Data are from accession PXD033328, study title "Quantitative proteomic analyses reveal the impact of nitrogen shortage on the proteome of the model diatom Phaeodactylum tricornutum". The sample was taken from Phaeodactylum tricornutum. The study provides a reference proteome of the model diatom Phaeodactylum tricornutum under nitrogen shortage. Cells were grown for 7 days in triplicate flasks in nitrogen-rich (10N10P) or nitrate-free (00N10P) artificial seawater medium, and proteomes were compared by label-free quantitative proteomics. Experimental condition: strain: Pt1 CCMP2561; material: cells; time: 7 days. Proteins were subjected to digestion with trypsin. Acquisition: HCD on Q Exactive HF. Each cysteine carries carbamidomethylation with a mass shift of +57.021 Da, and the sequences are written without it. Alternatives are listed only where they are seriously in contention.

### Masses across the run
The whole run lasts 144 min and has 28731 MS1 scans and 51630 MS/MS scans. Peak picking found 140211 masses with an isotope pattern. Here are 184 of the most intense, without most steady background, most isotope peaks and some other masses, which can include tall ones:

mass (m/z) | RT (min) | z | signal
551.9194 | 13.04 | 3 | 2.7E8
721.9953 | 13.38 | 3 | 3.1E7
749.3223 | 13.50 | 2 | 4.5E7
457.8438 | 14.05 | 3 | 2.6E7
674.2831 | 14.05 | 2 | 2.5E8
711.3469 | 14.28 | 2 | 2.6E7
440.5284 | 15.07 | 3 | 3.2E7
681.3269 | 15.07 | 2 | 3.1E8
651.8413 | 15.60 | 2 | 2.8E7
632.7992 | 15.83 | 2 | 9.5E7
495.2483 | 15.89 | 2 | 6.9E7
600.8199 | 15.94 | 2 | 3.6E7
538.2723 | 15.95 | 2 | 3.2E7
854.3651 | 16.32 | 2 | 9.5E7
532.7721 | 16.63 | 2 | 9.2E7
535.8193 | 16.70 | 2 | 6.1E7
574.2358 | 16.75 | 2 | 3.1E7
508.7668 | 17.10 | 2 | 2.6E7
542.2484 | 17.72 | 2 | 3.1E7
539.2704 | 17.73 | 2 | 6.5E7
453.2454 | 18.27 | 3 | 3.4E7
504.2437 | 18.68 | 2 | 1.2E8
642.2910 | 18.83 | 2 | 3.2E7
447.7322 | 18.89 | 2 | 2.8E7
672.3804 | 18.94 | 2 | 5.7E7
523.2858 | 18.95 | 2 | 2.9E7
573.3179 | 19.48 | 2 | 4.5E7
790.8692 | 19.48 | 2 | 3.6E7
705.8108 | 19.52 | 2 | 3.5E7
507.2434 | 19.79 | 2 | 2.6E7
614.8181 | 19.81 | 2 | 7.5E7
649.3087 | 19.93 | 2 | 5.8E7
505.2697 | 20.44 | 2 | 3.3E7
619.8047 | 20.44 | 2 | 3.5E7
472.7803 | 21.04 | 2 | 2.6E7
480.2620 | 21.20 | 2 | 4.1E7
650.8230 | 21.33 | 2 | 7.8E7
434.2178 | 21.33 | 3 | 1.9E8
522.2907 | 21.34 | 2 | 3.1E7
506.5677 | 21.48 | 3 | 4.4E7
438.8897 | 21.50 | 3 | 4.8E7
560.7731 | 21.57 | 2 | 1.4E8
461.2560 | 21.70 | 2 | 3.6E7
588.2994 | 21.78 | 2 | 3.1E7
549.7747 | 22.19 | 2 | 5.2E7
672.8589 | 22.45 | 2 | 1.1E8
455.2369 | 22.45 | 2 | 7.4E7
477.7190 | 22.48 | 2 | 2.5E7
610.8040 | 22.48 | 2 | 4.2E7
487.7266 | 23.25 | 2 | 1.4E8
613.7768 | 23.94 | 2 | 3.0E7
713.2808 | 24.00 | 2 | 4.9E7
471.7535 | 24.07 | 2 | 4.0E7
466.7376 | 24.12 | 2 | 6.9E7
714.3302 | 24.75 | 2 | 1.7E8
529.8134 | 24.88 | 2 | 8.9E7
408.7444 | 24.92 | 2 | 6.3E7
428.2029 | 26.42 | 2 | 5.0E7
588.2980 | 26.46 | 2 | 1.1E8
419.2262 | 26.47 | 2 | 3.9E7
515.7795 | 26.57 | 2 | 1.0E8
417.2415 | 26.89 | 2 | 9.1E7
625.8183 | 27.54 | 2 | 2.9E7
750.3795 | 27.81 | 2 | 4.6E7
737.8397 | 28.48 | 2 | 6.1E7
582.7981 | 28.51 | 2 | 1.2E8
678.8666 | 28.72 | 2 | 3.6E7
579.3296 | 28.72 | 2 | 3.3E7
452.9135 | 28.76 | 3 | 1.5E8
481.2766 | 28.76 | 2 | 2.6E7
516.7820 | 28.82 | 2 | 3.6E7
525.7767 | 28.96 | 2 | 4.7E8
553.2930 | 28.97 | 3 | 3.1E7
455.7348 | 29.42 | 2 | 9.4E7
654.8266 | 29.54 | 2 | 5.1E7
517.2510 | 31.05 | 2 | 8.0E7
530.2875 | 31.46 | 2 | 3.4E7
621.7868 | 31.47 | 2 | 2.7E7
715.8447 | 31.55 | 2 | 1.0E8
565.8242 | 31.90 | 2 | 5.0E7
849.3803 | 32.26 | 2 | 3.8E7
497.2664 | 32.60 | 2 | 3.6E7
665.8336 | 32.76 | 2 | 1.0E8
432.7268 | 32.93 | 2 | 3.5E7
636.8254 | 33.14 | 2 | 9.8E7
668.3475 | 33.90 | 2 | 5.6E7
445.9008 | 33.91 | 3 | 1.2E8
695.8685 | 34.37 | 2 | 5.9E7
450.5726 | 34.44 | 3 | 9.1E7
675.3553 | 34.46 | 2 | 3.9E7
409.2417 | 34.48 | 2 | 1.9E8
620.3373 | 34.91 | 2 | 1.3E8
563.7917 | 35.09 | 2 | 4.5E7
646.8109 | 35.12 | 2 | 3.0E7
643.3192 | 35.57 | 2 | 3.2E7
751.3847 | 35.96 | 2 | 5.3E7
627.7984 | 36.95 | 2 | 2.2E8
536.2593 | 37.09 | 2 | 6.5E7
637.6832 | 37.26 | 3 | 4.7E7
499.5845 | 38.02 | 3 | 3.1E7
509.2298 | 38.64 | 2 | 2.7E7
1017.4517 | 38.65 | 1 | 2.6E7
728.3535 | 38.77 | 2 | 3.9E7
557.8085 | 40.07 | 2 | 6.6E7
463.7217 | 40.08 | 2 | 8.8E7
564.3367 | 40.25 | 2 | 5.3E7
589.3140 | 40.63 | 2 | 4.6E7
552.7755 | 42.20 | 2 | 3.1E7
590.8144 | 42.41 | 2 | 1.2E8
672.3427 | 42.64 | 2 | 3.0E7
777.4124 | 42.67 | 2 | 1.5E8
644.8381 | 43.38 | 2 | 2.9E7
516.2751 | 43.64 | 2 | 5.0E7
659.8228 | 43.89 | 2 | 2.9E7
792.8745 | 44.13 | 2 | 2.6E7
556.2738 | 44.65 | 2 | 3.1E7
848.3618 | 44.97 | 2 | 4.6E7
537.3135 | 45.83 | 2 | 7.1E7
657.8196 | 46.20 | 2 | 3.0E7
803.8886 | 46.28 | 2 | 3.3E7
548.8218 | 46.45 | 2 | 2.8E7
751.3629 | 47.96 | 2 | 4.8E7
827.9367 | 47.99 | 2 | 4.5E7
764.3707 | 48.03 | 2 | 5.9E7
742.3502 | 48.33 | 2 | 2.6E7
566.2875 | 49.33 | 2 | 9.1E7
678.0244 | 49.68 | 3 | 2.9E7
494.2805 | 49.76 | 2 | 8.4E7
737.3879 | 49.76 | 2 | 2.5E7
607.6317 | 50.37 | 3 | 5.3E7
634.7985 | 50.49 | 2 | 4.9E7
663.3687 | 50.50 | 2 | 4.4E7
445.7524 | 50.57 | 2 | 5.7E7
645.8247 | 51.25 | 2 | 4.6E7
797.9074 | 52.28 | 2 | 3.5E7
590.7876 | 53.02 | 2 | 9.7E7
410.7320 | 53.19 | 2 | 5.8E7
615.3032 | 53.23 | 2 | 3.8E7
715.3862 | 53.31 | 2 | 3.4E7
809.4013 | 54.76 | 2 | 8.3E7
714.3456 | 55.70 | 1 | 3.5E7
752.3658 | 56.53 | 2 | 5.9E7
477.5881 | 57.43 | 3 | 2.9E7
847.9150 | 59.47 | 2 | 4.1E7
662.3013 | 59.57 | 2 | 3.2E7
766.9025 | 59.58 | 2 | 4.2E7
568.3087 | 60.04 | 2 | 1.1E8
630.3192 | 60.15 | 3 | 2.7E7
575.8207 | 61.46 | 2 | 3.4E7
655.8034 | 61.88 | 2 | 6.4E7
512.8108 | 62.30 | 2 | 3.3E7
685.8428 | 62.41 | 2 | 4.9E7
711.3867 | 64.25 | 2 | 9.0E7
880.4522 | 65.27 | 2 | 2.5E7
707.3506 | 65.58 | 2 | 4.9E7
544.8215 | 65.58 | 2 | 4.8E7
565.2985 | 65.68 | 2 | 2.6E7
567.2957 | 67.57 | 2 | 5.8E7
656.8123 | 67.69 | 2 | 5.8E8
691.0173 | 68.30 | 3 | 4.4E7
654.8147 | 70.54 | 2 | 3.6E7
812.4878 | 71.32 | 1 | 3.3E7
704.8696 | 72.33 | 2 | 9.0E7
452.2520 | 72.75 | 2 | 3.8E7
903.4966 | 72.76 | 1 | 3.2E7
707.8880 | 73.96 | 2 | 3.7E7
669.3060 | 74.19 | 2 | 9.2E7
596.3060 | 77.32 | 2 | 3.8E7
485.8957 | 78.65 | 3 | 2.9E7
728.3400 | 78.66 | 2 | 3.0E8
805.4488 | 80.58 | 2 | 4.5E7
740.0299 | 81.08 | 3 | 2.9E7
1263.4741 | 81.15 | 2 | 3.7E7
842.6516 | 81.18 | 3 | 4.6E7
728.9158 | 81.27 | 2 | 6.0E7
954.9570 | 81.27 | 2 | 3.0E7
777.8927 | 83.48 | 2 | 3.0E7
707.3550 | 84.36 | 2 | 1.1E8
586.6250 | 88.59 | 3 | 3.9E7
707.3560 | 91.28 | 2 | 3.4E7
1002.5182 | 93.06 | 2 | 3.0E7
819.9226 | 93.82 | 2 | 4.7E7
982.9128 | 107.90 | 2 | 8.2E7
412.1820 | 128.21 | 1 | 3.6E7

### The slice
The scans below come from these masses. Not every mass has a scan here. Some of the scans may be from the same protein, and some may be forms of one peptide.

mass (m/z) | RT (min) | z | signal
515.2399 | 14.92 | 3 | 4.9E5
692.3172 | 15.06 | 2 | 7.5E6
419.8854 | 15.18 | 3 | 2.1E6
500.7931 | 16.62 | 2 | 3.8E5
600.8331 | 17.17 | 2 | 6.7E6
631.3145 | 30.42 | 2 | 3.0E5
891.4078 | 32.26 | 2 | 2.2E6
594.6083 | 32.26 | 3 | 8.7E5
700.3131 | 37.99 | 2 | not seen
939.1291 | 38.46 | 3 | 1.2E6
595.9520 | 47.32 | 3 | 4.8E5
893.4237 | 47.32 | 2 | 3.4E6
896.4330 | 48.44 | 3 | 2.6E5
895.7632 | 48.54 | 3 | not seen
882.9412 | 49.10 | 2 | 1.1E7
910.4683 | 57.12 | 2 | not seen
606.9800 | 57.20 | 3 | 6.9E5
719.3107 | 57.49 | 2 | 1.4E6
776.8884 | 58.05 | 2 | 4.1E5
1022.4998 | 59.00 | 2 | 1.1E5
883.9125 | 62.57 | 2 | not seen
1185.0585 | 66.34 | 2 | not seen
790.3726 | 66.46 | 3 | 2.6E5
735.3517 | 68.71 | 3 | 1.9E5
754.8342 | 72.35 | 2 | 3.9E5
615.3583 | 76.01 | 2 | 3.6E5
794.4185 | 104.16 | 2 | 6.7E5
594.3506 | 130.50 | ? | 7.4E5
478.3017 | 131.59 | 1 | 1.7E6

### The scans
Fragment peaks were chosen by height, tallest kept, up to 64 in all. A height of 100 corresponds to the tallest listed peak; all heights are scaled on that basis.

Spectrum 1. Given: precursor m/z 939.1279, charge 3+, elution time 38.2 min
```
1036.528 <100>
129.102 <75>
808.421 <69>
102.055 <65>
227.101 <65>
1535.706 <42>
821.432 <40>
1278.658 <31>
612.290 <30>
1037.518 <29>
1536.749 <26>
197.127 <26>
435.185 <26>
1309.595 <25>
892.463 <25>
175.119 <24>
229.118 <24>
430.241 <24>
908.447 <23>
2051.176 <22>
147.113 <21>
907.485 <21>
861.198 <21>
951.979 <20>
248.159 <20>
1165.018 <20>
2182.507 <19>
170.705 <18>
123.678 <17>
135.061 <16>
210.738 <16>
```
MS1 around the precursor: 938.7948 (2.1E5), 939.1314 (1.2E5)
Ions assigned: E immonium at 102.055 | y1-H2O at 129.102 | y1 at 147.113 | y2 at 248.159 | b5 at 612.290 | b7 at 808.421 | y8 at 821.432 | y9 at 892.463 | b8 at 907.485 | b9 at 1036.528 | b11 at 1278.658 | y15 at 1535.706
Interpretation: KQEPEPVVEIEPESNSEAQAATTTTK picked at isotope +2 - fairly confident

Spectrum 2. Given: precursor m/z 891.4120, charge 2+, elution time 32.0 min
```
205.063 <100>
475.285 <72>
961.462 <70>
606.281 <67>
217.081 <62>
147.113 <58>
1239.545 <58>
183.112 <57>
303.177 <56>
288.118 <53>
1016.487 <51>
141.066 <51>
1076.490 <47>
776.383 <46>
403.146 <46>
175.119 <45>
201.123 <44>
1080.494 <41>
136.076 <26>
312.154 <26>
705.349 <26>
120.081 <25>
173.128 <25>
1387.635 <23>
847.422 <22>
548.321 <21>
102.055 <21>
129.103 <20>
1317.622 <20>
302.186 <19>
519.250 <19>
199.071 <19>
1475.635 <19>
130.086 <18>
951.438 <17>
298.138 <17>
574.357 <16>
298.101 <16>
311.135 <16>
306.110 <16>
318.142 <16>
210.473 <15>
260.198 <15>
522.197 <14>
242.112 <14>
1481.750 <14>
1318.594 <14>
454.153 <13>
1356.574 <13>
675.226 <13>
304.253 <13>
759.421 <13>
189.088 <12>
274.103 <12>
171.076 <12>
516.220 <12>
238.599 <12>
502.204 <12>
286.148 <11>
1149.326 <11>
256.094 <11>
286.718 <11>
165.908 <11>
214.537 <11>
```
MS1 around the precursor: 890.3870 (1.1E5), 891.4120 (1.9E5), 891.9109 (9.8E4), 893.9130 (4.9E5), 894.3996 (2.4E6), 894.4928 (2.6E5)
Ions assigned: E immonium at 102.055 | y1-H2O at 129.103 | y1-NH3 at 130.086 | y1 at 147.113 | a2 at 173.128 | b2-H2O at 183.112 | b2 at 201.123 | internal ADS-H2O at 256.094 | y2 at 260.198 | internal ADS at 274.103 | internal SEA at 288.118 | b3-H2O at 312.154 | internal SEAD at 403.146 | y4 at 475.285 | b5 at 516.220 | y5 at 574.357 | y8 at 951.438 | y9-CH4SO at 1016.487 | y9 at 1080.494 | y12-CH4SO at 1317.622
Interpretation: ISEADSVEDDM[Oxidation]VSQIK - confident

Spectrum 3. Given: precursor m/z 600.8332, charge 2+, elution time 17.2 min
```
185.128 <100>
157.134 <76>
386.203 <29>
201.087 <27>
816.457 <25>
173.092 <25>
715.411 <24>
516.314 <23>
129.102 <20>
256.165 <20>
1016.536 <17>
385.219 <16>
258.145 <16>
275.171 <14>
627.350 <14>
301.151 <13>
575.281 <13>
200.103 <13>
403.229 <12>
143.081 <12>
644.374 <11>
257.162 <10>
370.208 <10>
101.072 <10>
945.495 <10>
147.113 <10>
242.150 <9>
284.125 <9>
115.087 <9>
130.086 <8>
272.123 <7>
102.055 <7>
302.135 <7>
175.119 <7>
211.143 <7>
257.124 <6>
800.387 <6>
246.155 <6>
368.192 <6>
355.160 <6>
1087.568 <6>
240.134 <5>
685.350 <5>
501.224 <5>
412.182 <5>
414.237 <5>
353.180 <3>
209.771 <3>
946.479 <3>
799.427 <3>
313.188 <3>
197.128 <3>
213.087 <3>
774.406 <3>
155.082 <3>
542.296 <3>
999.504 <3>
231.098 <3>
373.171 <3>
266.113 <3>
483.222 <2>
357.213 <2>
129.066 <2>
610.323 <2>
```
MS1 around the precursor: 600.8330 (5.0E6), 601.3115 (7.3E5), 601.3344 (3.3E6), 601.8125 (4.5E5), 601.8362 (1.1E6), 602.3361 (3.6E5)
Ions assigned: Q immonium at 101.072 | E immonium at 102.055 | internal AA-CO at 115.087 | y1-H2O at 129.102 | y1-NH3 at 130.086 | internal AA at 143.081 | y1 at 147.113 | internal TA-H2O at 155.082 | a2 at 157.134 | internal TA at 173.092 | b2 at 185.128 | internal AQ at 200.103 | internal AE at 201.087 | internal ET-H2O at 213.087 | internal ET at 231.098 | internal QL at 242.150 | b3 at 256.165 | internal QQ at 257.124 | y2-H2O at 257.162 | y2-NH3 at 258.145 | internal AAE at 272.123 | y2 at 275.171 | internal AET-H2O at 284.125 | internal TAQ at 301.151 | internal AET at 302.135 | internal AQL at 313.188 | internal QLQ at 370.208 | internal AAET at 373.171 | y3-H2O at 385.219 | y3-NH3 at 386.203 | y3 at 403.229 | internal TAQL at 414.237 | y4 at 516.314 | y5-NH3 at 627.350 | y5 at 644.374 | b7 at 685.350 | y6 at 715.411 | y7-NH3 at 799.427 | y7 at 816.457 | y8 at 945.495 | y9-NH3 at 999.504 | y9 at 1016.536 | y10 at 1087.568
Interpretation: LAAETAQLQQK - confident

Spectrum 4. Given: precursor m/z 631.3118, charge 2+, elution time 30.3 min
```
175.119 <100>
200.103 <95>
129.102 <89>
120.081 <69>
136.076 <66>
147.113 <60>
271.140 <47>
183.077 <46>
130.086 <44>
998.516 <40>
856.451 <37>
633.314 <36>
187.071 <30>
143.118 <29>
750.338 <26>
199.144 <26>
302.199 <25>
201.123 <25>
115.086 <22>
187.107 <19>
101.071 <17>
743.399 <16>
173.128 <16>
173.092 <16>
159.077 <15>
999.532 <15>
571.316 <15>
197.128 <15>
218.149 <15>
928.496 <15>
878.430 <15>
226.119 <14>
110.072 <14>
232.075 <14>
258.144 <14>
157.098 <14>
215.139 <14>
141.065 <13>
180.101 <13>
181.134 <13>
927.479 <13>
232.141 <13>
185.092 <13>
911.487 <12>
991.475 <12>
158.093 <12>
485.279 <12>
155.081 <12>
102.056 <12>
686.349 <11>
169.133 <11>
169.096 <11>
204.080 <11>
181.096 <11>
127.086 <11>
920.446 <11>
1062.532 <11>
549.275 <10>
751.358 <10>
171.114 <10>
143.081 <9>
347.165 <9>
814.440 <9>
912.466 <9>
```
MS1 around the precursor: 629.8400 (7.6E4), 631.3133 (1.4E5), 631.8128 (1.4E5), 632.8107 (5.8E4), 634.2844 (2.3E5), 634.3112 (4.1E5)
Ions assigned: Q immonium at 101.071 | y1-NH3 at 158.093 | y1 at 175.119 | b2-NH3 at 183.077 | b2 at 200.103 | b3 at 271.140 | y5-CH4SO at 571.316 | y6-CH4SO at 686.349 | y6 at 750.338 | y8-CH4SO at 856.451 | y8 at 920.446 | y9 at 991.475 | y10 at 1062.532
Interpretation: AQAAGLDVVM[Oxidation]DR - fairly confident

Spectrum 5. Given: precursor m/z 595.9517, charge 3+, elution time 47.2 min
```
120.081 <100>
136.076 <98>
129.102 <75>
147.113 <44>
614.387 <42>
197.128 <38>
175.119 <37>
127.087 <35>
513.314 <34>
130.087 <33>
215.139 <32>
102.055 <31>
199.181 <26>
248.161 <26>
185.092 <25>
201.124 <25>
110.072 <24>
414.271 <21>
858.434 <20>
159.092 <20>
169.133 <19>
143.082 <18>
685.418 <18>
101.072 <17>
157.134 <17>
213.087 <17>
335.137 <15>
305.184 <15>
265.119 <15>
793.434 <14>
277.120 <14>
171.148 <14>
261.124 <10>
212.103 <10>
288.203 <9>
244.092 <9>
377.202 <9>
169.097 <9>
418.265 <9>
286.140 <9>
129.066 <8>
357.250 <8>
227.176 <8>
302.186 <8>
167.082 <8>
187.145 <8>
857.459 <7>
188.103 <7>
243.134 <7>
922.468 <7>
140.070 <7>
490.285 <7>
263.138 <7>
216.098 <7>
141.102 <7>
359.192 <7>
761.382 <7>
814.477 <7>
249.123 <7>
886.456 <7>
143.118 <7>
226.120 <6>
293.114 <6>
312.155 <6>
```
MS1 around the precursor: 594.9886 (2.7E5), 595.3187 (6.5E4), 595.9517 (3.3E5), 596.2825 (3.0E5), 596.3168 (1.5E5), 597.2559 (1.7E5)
Ions assigned: Q immonium at 101.072 | E immonium at 102.055 | y1-H2O at 129.102 | y1-NH3 at 130.087 | Y immonium at 136.076 | y1 at 147.113 | a2 at 188.103 | b2 at 216.098 | y2 at 248.161 | y3-H2O at 359.192 | y3 at 377.202 | y4 at 490.285 | y7 at 793.434 | y8 at 922.468
Interpretation: NTYEDQLETTTLETK - confident

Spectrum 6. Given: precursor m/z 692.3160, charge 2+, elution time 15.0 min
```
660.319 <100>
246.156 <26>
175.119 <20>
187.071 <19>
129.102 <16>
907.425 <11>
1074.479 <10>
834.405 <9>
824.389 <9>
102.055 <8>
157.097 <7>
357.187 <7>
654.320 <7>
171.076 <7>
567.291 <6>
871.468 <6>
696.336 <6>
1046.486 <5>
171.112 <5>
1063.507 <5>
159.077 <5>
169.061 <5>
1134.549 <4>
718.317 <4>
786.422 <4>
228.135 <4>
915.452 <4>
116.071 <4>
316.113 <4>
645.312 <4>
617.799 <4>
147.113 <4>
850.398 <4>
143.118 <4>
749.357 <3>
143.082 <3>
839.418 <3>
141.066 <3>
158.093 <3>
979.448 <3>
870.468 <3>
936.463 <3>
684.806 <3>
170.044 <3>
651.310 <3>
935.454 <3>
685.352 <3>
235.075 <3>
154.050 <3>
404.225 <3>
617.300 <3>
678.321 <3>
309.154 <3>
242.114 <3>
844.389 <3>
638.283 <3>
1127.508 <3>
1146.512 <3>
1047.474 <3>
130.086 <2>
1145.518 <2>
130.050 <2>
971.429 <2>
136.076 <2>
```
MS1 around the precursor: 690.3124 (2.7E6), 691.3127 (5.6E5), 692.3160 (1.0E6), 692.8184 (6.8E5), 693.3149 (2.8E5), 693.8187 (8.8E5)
Ions assigned: E immonium at 102.055 | a2 at 143.118 | y1-NH3 at 158.093 | b2 at 171.112 | y1 at 175.119 | prec-CH4SO++ at 660.319 | y5 at 678.321 | y6 at 749.357 | y7 at 850.398 | y8-CH4SO at 915.452 | y8 at 979.448 | b11-CH4SO at 1145.518 | b11-CH4SO 13C at 1146.512
Interpretation: VASM[Oxidation]ETAM[Oxidation]DLQR - confident

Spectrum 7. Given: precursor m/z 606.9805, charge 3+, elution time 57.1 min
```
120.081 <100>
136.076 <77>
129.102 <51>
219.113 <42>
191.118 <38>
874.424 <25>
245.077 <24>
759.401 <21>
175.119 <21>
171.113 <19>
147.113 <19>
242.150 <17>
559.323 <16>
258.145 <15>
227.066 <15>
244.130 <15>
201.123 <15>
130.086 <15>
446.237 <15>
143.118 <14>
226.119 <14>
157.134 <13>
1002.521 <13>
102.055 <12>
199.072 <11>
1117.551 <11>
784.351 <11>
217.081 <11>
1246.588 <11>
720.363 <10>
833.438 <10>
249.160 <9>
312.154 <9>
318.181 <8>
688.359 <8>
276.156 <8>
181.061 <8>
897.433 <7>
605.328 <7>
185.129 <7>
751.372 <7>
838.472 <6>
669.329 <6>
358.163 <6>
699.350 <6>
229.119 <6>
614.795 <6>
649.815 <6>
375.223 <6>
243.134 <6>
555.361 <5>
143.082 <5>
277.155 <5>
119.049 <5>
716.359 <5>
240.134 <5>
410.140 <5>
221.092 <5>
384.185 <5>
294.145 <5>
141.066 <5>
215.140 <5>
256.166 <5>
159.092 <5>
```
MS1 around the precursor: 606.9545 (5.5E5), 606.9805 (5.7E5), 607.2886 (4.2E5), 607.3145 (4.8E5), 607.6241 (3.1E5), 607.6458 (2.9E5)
Ions assigned: E immonium at 102.055 | F immonium at 120.081 | y1 at 175.119 | a2 at 191.118 | b2 at 219.113 | internal AVA at 242.150 | internal AAL at 256.166 | b3 at 318.181 | y4 at 446.237 | y5 at 559.323 | y11-H2O++ at 614.795 | y6 at 688.359 | y14++ at 751.372 | y7 at 759.401 | y8 at 874.424 | y9 at 1002.521 | y10 at 1117.551 | y11 at 1246.588
Interpretation: FAVAALEDKDAELAAER - confident
Looks chimeric with: EDIYGTDKIDFM[Oxidation]VEK (3+, m/z 606.95): y1 at 147.113 | b2 at 245.077 | y2 at 276.156 | b3 at 358.163 | y3 at 375.223 | y5 at 669.329 | y6 at 784.351 | y7 at 897.433

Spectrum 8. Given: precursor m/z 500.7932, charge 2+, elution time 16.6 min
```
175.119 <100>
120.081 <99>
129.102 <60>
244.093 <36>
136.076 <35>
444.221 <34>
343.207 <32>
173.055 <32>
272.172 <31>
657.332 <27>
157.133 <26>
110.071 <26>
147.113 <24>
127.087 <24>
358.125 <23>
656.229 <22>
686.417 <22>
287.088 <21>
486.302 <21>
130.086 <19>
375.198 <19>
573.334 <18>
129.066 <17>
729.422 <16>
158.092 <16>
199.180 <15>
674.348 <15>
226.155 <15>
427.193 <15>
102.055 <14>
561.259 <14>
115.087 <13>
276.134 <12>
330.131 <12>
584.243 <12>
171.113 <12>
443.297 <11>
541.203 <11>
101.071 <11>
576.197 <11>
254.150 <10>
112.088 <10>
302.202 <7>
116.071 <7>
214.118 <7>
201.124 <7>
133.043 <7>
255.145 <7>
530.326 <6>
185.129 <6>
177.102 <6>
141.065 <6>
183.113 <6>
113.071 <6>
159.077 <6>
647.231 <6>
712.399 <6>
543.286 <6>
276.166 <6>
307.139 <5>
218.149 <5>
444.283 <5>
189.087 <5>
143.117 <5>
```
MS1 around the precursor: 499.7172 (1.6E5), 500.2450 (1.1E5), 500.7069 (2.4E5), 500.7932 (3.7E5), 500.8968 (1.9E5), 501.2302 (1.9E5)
Ions assigned: R-NH3 immonium at 112.088 | a2 at 143.117 | y1-NH3 at 158.092 | b2 at 171.113 | y1 at 175.119 | y2-NH3 at 255.145 | y2 at 272.172 | y4 at 486.302 | y5 at 573.334 | y6 at 686.417 | b8 at 729.422
Interpretation: VASGLSTLPR - fairly confident

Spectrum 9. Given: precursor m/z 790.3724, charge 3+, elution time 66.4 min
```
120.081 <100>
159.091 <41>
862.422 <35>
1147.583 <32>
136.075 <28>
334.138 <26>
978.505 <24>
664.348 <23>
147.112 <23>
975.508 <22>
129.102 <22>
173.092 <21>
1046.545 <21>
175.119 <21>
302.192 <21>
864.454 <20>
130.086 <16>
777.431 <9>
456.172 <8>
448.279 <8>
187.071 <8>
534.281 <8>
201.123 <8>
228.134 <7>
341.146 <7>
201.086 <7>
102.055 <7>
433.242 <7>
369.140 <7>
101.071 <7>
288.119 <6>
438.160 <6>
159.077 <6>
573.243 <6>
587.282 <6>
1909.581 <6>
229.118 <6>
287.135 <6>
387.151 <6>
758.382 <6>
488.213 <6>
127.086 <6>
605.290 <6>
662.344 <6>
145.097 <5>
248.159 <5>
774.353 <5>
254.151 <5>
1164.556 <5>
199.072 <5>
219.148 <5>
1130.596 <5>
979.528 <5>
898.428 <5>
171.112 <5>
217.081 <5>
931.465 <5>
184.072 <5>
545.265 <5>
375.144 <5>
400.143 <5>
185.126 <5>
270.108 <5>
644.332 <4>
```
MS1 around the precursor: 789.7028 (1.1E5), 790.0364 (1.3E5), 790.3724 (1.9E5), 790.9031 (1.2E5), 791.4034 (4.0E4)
Ions assigned: a1 at 102.055 | y1-H2O at 129.102 | y1-NH3 at 130.086 | y1 at 147.112 | W immonium at 159.091 | a2 at 173.092 | b2 at 201.086 | b4-H2O at 369.140 | b4 at 387.151 | y4 at 448.279 | b5-H2O at 456.172 | b6 at 573.243 | y6 at 664.348 | y7 at 777.431 | y8 at 864.454 | y9 at 978.505
Interpretation: EAADSVVSGGSENWNSLSESTLK picked at isotope +2 - fairly confident

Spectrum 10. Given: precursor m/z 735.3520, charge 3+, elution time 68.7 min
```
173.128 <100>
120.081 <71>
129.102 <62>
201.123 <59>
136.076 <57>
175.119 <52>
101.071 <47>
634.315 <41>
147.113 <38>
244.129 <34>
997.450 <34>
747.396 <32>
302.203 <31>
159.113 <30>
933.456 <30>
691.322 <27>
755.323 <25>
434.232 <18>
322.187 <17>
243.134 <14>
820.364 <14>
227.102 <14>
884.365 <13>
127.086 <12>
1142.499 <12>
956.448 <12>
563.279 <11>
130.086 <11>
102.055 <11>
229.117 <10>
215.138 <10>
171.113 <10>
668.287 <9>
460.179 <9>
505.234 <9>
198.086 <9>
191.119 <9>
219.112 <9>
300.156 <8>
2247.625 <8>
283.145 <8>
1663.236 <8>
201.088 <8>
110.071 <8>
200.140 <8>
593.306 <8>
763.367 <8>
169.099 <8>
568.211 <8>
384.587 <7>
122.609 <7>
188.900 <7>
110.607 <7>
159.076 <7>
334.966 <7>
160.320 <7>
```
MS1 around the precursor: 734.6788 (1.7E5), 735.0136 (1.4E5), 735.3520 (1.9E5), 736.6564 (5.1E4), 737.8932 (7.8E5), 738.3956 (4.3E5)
Ions assigned: Q immonium at 101.071 | E immonium at 102.055 | F immonium at 120.081 | y1-H2O at 129.102 | y1-NH3 at 130.086 | y1 at 147.113 | a2 at 173.128 | b2 at 201.123 | y6 at 668.287 | y7-CH4SO at 691.322 | y7 at 755.323 | y8-CH4SO at 820.364 | y8 at 884.365 | y9-CH4SO at 933.456 | y9 at 997.450
Interpretation: SLQNGGFTAQSILESM[Oxidation]SSAEK picked at isotope +3 - tentative; or SLQN[Deamidated]GGFTAQSILESM[Oxidation]SSAEK picked at isotope +2 - doubtful
Deamidation and a 13C precursor both add about 1 Da.

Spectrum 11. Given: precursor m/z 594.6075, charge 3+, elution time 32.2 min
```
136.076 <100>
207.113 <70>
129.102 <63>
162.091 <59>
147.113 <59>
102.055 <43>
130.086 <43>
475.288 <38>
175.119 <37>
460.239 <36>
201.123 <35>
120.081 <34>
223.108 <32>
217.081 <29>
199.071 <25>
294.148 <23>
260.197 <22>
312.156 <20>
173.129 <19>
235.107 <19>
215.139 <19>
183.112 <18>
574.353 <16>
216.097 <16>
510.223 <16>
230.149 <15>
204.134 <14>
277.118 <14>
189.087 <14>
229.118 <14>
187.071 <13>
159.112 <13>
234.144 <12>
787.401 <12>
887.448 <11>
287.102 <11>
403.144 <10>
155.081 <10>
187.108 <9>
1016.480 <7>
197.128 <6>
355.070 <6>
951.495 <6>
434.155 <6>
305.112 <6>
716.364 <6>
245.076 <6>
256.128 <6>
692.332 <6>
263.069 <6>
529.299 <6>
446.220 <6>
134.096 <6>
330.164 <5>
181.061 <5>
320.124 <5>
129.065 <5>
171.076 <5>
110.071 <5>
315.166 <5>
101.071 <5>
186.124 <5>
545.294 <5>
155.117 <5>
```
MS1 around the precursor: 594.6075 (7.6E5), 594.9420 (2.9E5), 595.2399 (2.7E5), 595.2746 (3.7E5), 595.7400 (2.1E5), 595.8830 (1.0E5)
The same neutral mass as scan 2, at another charge and at about the same time. The peaks in common include scan 2's b2, y1, y2, y4 and y5.
Ions assigned: Q immonium at 101.071 | E immonium at 102.055 | y1-H2O at 129.102 | y1-NH3 at 130.086 | y1 at 147.113 | a2 at 173.129 | b2-H2O at 183.112 | b2 at 201.123 | y2 at 260.197 | b3-H2O at 312.156 | internal VSQ at 315.166 | b3 at 330.164 | internal SEAD at 403.144 | y4 at 475.288 | y5 at 574.353 | y8-CH4SO at 887.448
Interpretation: ISEADSVEDDM[Oxidation]VSQIK - fairly confident

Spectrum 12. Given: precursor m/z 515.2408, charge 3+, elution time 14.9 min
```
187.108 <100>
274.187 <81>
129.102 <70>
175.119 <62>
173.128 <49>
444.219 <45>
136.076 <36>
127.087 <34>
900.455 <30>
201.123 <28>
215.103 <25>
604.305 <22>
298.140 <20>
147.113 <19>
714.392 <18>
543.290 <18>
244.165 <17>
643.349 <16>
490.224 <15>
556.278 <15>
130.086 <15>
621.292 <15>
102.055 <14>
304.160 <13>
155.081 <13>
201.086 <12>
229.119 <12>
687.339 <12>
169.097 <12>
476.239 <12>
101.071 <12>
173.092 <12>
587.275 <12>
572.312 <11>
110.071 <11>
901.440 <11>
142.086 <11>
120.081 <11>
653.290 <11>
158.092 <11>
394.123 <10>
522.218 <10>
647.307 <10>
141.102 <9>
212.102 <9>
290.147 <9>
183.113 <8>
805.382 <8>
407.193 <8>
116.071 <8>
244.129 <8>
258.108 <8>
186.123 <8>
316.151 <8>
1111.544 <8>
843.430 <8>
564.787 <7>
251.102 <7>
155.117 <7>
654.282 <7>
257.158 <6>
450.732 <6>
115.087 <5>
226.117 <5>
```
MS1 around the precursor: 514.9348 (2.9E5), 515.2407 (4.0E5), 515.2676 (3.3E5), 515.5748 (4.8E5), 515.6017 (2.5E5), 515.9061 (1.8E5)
Ions assigned: Q immonium at 101.071 | Y immonium at 136.076 | y1-NH3 at 158.092 | y1 at 175.119 | b2-H2O at 226.117 | b2 at 244.129 | y2-NH3 at 257.158 | y2 at 274.187 | internal DYD at 394.123 | b3 at 407.193 | y4 at 476.239 | b4 at 522.218 | y5-NH3 at 587.275 | y5 at 604.305 | b5 at 621.292 | y6-CH4SO at 687.339
Interpretation: KDYDVATM[Oxidation]QSDVR - confident

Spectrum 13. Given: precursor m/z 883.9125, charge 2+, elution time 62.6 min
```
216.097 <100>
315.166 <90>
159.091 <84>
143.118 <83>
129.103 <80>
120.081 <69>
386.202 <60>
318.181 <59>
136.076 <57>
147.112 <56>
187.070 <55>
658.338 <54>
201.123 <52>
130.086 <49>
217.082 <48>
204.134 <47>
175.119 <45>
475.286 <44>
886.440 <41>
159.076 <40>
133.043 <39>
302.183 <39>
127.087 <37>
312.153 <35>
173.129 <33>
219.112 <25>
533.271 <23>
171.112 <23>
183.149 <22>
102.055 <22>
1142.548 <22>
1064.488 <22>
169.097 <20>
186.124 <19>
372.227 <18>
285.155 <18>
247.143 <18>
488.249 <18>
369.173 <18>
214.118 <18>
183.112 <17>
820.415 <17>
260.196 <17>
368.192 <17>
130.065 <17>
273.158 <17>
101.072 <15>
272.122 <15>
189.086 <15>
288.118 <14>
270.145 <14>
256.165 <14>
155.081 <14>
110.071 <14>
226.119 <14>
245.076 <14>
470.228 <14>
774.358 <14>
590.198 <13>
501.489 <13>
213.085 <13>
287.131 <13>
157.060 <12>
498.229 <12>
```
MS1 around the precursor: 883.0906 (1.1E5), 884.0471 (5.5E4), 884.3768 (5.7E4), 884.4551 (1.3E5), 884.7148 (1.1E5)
Ions assigned: Q immonium at 101.072 | E immonium at 102.055 | y1-H2O at 129.103 | y1-NH3 at 130.086 | y1 at 147.112 | a2 at 173.129 | b2-H2O at 183.112 | b2 at 201.123 | y2 at 260.196 | b3-H2O at 312.153 | y4 at 475.286 | y7 at 820.415 | y9 at 1064.488
Interpretation: ISEADSVEDDMVSQIK picked at isotope +1 - fairly confident

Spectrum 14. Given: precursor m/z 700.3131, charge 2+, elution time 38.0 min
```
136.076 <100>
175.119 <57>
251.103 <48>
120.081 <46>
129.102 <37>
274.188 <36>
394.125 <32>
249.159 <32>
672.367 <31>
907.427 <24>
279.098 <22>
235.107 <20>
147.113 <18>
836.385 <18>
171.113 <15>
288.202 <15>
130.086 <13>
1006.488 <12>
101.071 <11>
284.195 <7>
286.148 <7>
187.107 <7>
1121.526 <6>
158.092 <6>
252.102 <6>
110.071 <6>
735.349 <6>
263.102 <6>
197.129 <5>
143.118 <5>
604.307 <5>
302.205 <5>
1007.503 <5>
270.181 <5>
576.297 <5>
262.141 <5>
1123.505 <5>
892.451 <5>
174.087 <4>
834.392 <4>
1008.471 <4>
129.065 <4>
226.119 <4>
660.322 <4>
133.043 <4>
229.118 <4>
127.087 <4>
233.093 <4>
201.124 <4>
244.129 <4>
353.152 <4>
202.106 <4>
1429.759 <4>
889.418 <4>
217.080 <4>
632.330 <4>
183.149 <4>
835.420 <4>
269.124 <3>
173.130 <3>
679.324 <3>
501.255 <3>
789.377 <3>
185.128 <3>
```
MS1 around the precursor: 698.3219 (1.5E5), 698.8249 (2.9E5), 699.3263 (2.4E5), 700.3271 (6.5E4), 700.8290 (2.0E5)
Compared with scan 12, the neutral mass is about 144.09 Da lighter. Recurring here: that scan's y1, y2 and y5.
Ions assigned: Q immonium at 101.071 | Y immonium at 136.076 | internal VA-CO at 143.118 | y1-NH3 at 158.092 | internal VA at 171.113 | y1 at 175.119 | a2 at 251.103 | y2 at 274.188 | b2 at 279.098 | b3 at 394.125 | y5 at 604.307 | y6 at 735.349 | y7 at 836.385 | y8-H2O at 889.418 | y8 at 907.427 | y9 at 1006.488 | y10 at 1121.526
Interpretation: DYDVATMQSDVR - confident

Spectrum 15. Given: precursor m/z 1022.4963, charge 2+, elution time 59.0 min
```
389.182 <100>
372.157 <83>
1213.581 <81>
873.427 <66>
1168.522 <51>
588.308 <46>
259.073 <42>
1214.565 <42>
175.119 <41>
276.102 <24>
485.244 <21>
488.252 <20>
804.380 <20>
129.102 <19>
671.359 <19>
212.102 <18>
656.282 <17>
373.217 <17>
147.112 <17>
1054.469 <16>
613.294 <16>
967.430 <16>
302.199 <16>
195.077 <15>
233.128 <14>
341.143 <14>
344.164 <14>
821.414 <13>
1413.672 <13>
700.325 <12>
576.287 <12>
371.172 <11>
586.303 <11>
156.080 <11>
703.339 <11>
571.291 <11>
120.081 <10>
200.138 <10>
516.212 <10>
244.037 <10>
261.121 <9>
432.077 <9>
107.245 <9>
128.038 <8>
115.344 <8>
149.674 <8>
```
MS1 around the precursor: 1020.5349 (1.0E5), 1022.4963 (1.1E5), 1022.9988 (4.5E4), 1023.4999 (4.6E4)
Ions assigned: y1-H2O at 129.102 | y1 at 147.112 | y2-H2O at 200.138 | b2-CH4SO at 212.102 | b2-NH3 at 259.073 | b2 at 276.102 | internal PNE at 341.143 | b3-H2O at 371.172 | b3-NH3 at 372.157 | b3 at 389.182 | b4-NH3 at 485.244 | b5-H2O at 613.294 | b6-H2O at 700.325 | y9 at 873.427 | y12 at 1213.581 | y14 at 1413.672
Interpretation: QM[Oxidation]LLESLPNEPGSEVADAK - fairly confident

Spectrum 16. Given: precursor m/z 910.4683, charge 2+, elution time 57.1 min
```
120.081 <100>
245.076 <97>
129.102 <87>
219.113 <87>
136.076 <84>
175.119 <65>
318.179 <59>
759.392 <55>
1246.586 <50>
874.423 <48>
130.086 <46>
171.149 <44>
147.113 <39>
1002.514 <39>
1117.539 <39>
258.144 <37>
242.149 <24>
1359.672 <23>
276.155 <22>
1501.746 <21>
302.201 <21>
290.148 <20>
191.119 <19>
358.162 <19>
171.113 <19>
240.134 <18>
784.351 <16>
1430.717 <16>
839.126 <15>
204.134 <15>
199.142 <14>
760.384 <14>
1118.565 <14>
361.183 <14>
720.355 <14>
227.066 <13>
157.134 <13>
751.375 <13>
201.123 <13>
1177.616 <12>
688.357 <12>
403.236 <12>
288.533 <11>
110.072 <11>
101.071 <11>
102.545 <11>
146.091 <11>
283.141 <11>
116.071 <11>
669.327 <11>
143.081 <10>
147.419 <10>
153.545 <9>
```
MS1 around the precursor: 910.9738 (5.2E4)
Ions assigned: F immonium at 120.081 | internal AA at 143.081 | internal AV at 171.113 | y1 at 175.119 | a2 at 191.119 | b2 at 219.113 | internal ED-H2O at 227.066 | internal AVA at 242.149 | internal ED at 245.076 | b3 at 318.179 | internal LED at 358.162 | y6 at 688.357 | y14++ at 751.375 | y7 at 759.392 | y8 at 874.423 | y9 at 1002.514 | y10 at 1117.539 | y11 at 1246.586 | y12 at 1359.672 | y13 at 1430.717 | y14 at 1501.746
Interpretation: FAVAALEDKDAELAAER picked at isotope +1 - confident

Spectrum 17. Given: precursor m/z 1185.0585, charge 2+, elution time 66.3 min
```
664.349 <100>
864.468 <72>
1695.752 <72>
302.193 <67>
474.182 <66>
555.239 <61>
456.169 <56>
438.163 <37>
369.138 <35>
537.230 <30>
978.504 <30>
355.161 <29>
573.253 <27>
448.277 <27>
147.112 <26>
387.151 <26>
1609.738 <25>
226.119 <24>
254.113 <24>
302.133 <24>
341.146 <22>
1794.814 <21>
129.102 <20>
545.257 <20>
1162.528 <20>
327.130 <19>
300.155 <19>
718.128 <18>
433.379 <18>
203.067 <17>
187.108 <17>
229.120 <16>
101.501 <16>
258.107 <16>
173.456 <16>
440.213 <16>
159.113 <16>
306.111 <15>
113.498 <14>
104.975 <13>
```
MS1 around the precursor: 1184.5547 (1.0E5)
Ions assigned: y1-H2O at 129.102 | y1 at 147.112 | internal SV-CO at 159.113 | internal SV at 187.108 | internal DS at 203.067 | b3-H2O at 254.113 | internal AAD at 258.107 | internal DSV at 302.133 | b4-H2O at 369.138 | b4 at 387.151 | y4 at 448.277 | b5-H2O at 456.169 | b5 at 474.182 | a6 at 545.257 | b6-H2O at 555.239 | b6 at 573.253 | y6 at 664.349 | y8 at 864.468 | y9 at 978.504 | y16 at 1695.752
Interpretation: EAADSVVSGGSENWNSLSESTLK picked at isotope +2 - fairly confident

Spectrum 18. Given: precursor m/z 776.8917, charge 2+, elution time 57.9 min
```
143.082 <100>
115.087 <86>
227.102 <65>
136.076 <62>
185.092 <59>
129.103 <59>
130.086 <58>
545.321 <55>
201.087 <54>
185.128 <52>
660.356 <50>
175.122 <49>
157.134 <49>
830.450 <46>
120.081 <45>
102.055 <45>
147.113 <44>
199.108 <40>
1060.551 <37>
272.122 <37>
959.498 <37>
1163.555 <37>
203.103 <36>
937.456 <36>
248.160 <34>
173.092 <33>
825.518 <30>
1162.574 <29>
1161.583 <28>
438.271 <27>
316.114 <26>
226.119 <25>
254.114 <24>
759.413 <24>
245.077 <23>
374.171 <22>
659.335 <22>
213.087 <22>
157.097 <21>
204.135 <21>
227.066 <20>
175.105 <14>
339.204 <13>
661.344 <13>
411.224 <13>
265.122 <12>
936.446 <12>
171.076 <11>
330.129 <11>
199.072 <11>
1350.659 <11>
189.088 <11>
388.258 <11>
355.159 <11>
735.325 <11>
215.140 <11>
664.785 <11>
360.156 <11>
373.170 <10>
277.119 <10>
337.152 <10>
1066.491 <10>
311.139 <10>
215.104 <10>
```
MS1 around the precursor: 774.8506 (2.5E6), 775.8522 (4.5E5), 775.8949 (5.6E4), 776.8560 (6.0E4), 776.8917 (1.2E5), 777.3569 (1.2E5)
Ions assigned: none
Interpretation: not identified
Seems to contain ions of: TTSTTTEAVDLAWR (2+, m/z 776.39): b2 at 203.103 | y4 at 545.321 | y6 at 759.413 | y7 at 830.450 | y8 at 959.498 | y10 at 1161.583

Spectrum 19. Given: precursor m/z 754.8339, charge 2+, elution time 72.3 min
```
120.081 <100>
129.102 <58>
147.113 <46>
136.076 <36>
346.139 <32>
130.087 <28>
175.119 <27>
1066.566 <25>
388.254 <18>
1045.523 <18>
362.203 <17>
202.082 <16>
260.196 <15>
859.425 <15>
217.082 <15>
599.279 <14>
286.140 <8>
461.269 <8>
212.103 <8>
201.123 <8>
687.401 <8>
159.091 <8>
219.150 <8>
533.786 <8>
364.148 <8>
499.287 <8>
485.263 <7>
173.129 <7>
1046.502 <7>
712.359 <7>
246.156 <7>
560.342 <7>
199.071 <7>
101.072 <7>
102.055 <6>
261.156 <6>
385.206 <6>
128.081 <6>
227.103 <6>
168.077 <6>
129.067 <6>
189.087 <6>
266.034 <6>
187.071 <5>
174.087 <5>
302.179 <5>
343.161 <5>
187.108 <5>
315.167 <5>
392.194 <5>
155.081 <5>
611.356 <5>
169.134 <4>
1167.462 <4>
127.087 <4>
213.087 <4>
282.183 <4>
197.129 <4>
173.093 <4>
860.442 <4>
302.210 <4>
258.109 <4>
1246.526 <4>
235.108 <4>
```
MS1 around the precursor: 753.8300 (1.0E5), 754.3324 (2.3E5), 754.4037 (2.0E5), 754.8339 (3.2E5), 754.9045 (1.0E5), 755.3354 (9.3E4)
Ions assigned: E immonium at 102.055 | F immonium at 120.081 | Y immonium at 136.076 | a2 at 174.087 | y1 at 175.119 | b2 at 202.082 | y5 at 599.279 | y6 at 712.359 | y7 at 859.425
Interpretation: NSDFGEFLSSSYR - leaning
Looks chimeric with: DTFVTVDGLVVTNK (2+, m/z 754.40): y1 at 147.113 | b2 at 217.082 | y2 at 261.156 | y3 at 362.203 | b3 at 364.148 | y4 at 461.269 | y5 at 560.342

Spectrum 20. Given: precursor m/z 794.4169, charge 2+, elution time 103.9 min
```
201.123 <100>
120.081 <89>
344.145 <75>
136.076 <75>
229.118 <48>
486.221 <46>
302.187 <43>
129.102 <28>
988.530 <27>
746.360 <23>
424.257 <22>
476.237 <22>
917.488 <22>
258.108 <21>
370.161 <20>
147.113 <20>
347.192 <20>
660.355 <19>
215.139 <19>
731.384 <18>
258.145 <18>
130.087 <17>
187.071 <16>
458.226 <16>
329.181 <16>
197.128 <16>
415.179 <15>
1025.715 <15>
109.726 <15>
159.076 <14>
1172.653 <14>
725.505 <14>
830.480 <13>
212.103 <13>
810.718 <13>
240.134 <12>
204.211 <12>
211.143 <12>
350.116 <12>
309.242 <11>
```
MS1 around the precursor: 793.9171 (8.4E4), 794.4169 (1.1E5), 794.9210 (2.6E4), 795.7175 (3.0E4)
Ions assigned: y1-H2O at 129.102 | y1-NH3 at 130.087 | y1 at 147.113 | internal AS at 159.076 | internal DA at 187.071 | a2 at 201.123 | b2 at 229.118 | internal DAA at 258.108 | y2-H2O at 258.145 | y3-H2O at 329.181 | b3 at 344.145 | y3 at 347.192 | b4 at 415.179 | y4-H2O at 458.226 | y4 at 476.237 | b5 at 486.221 | y6 at 660.355 | y7 at 731.384 | y9 at 917.488 | y10 at 988.530 | y12 at 1172.653
Interpretation: DLDAALASVAALEAEK picked at isotope +1 - confident

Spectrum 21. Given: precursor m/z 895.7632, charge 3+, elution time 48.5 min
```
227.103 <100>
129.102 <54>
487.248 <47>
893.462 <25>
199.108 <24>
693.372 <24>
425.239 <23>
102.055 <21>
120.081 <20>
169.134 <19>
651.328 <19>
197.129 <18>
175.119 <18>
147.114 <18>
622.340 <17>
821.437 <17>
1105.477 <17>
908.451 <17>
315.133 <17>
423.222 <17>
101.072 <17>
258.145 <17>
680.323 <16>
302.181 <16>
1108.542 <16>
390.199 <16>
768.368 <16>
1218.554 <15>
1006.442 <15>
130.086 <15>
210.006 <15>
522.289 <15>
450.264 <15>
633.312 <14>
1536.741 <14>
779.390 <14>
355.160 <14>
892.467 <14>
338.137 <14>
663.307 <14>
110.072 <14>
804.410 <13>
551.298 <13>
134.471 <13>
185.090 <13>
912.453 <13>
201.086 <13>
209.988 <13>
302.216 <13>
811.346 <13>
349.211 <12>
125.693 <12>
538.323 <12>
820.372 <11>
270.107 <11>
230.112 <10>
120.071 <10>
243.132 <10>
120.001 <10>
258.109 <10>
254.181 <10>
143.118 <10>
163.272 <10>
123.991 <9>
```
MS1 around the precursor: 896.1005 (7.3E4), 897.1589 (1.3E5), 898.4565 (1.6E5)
Ions assigned: a1 at 101.072 | E immonium at 102.055 | y1-H2O at 129.102 | y1-NH3 at 130.086 | y1 at 147.114 | a2 at 230.112 | b2 at 258.109 | b3-NH3 at 338.137 | y3 at 349.211 | b3 at 355.160 | internal PEPV at 423.222 | internal EPVV at 425.239 | y4 at 450.264 | internal PEPVV at 522.289 | internal PVVEI at 538.323 | y5 at 551.298 | y6 at 622.340 | b6-NH3 at 663.307 | b6 at 680.323 | y7 at 693.372 | y15++ at 768.368 | b7 at 779.390 | y8-NH3 at 804.410 | y8 at 821.437 | y9 at 892.467 | b8 at 908.451 | y11 at 1108.542
Interpretation: QEPEPVVEIEPESNSEAQAATTTTK - confident

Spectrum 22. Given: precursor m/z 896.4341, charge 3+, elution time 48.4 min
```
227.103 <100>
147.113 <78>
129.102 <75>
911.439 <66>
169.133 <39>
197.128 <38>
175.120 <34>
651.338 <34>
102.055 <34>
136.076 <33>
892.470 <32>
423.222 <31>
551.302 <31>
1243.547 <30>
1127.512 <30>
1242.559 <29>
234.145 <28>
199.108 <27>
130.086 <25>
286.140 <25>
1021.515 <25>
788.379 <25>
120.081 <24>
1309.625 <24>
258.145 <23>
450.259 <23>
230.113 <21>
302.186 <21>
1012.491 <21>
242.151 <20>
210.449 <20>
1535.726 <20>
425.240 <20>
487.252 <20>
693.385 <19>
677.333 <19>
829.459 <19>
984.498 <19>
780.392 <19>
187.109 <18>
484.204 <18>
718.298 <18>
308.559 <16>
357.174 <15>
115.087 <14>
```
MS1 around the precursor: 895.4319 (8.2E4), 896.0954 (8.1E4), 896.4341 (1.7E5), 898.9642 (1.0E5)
Ions assigned: E immonium at 102.055 | y1-H2O at 129.102 | y1-NH3 at 130.086 | y1 at 147.113 | a2 at 230.113 | internal PEPV at 423.222 | internal EPVV at 425.240 | y4 at 450.259 | b4 at 484.204 | y5 at 551.302 | internal PEPVVE at 651.338 | y7 at 693.385 | y9 at 892.470 | b9 at 1021.515 | y13 at 1309.625 | y15 at 1535.726
Interpretation: QEPEPVVEIEPESNSEAQAATTTTK picked at isotope +2 - fairly confident

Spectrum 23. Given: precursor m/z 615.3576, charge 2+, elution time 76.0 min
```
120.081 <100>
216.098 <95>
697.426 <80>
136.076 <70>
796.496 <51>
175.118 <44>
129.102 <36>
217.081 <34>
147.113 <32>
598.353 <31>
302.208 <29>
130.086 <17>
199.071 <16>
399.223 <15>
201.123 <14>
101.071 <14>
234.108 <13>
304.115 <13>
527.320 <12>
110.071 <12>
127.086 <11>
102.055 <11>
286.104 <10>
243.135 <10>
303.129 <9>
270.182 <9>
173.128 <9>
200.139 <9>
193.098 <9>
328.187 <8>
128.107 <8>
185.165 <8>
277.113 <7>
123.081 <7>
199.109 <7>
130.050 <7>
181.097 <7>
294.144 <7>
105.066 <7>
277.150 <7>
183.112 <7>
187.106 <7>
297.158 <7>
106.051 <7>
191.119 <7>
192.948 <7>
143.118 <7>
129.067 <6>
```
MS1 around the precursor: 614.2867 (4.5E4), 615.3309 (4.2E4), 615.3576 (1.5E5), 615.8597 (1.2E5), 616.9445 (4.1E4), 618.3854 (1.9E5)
Ions assigned: Q immonium at 101.071 | y1 at 106.051 | b2-NH3 at 183.112 | b2 at 200.139 | y2-H2O at 216.098 | y2-NH3 at 217.081 | y2 at 234.108 | internal VAV at 270.182 | b3-H2O at 297.158 | y3-H2O at 303.129 | y3-NH3 at 304.115 | internal DLV at 328.187 | internal ADLV at 399.223 | b5 at 527.320 | b6 at 598.353 | b7 at 697.426 | b8 at 796.496
Interpretation: KADLVAVVLSQS - confident

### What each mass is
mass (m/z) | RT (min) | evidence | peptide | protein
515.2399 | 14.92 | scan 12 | KDYDVATM[Oxidation]QSDVR | SAP domain-containing protein (B7FQE7)
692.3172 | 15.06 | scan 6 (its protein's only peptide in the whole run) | VASM[Oxidation]ETAM[Oxidation]DLQR | Autophagy-related protein 3 (A0A8J9SUJ1) (rests on one peptide)
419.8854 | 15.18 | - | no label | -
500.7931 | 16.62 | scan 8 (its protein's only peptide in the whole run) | VASGLSTLPR | MMS19 nucleotide excision repair protein (A0A8J9T4C4) (rests on one peptide)
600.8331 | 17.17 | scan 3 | LAAETAQLQQK | SAP domain-containing protein (B7FQE7)
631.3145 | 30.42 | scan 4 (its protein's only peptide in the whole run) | AQAAGLDVVM[Oxidation]DR | CoA-binding domain-containing protein (A0A8J9X1X9) (rests on one peptide)
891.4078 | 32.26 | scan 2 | ISEADSVEDDM[Oxidation]VSQIK | SAP domain-containing protein (B7FQE7)
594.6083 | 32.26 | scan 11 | ISEADSVEDDM[Oxidation]VSQIK | SAP domain-containing protein (B7FQE7)
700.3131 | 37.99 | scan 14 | DYDVATMQSDVR | SAP domain-containing protein (B7FQE7)
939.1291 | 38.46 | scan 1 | KQEPEPVVEIEPESNSEAQAATTTTK picked at isotope +2 | SAP domain-containing protein (B7FQE7)
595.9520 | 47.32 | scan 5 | NTYEDQLETTTLETK | SAP domain-containing protein (B7FQE7)
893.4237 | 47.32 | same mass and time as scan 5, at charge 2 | NTYEDQLETTTLETK | SAP domain-containing protein (B7FQE7)
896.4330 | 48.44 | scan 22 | QEPEPVVEIEPESNSEAQAATTTTK picked at isotope +2 | SAP domain-containing protein (B7FQE7)
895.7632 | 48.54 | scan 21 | QEPEPVVEIEPESNSEAQAATTTTK | SAP domain-containing protein (B7FQE7)
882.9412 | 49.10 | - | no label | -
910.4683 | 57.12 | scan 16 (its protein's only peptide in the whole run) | FAVAALEDKDAELAAER picked at isotope +1 | Vta1/callose synthase N-terminal domain-containing protein (B7G3K0) (rests on one peptide)
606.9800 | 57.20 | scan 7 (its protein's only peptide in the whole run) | FAVAALEDKDAELAAER | Vta1/callose synthase N-terminal domain-containing protein (B7G3K0) (rests on one peptide)
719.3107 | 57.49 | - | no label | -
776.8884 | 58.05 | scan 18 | no label | -
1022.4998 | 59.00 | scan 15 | QM[Oxidation]LLESLPNEPGSEVADAK | UBX domain-containing protein (A0A8J9TBN5)
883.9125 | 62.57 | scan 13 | ISEADSVEDDMVSQIK picked at isotope +1 | SAP domain-containing protein (B7FQE7)
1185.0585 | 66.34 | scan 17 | EAADSVVSGGSENWNSLSESTLK picked at isotope +2 | SAP domain-containing protein (B7FQE7)
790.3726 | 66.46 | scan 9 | EAADSVVSGGSENWNSLSESTLK picked at isotope +2 | SAP domain-containing protein (B7FQE7)
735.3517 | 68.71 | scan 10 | SLQNGGFTAQSILESM[Oxidation]SSAEK picked at isotope +3 (uncertain) | SAP domain-containing protein (B7FQE7)
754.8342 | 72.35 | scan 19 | NSDFGEFLSSSYR (uncertain) | UBX domain-containing protein (A0A8J9TBN5), if the peptide is right
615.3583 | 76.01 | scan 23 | KADLVAVVLSQS | SAP domain-containing protein (B7FQE7)
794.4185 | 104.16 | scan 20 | DLDAALASVAALEAEK picked at isotope +1 | SAP domain-containing protein (B7FQE7)
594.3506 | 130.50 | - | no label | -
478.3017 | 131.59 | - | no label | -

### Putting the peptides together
- Scans 1, 2, 3, 5, 9, 10, 11, 12, 13, 14, 17, 20, 21, 22 and 23: 11 peptides of SAP domain-containing protein (PHATRDRAFT_43037, B7FQE7). These scans cover residues 699-719, 739-753, 765-780, 803-815, 842-852, 877-892, 926-951, 1061-1083 and 1111-1122 of its 1122 residues.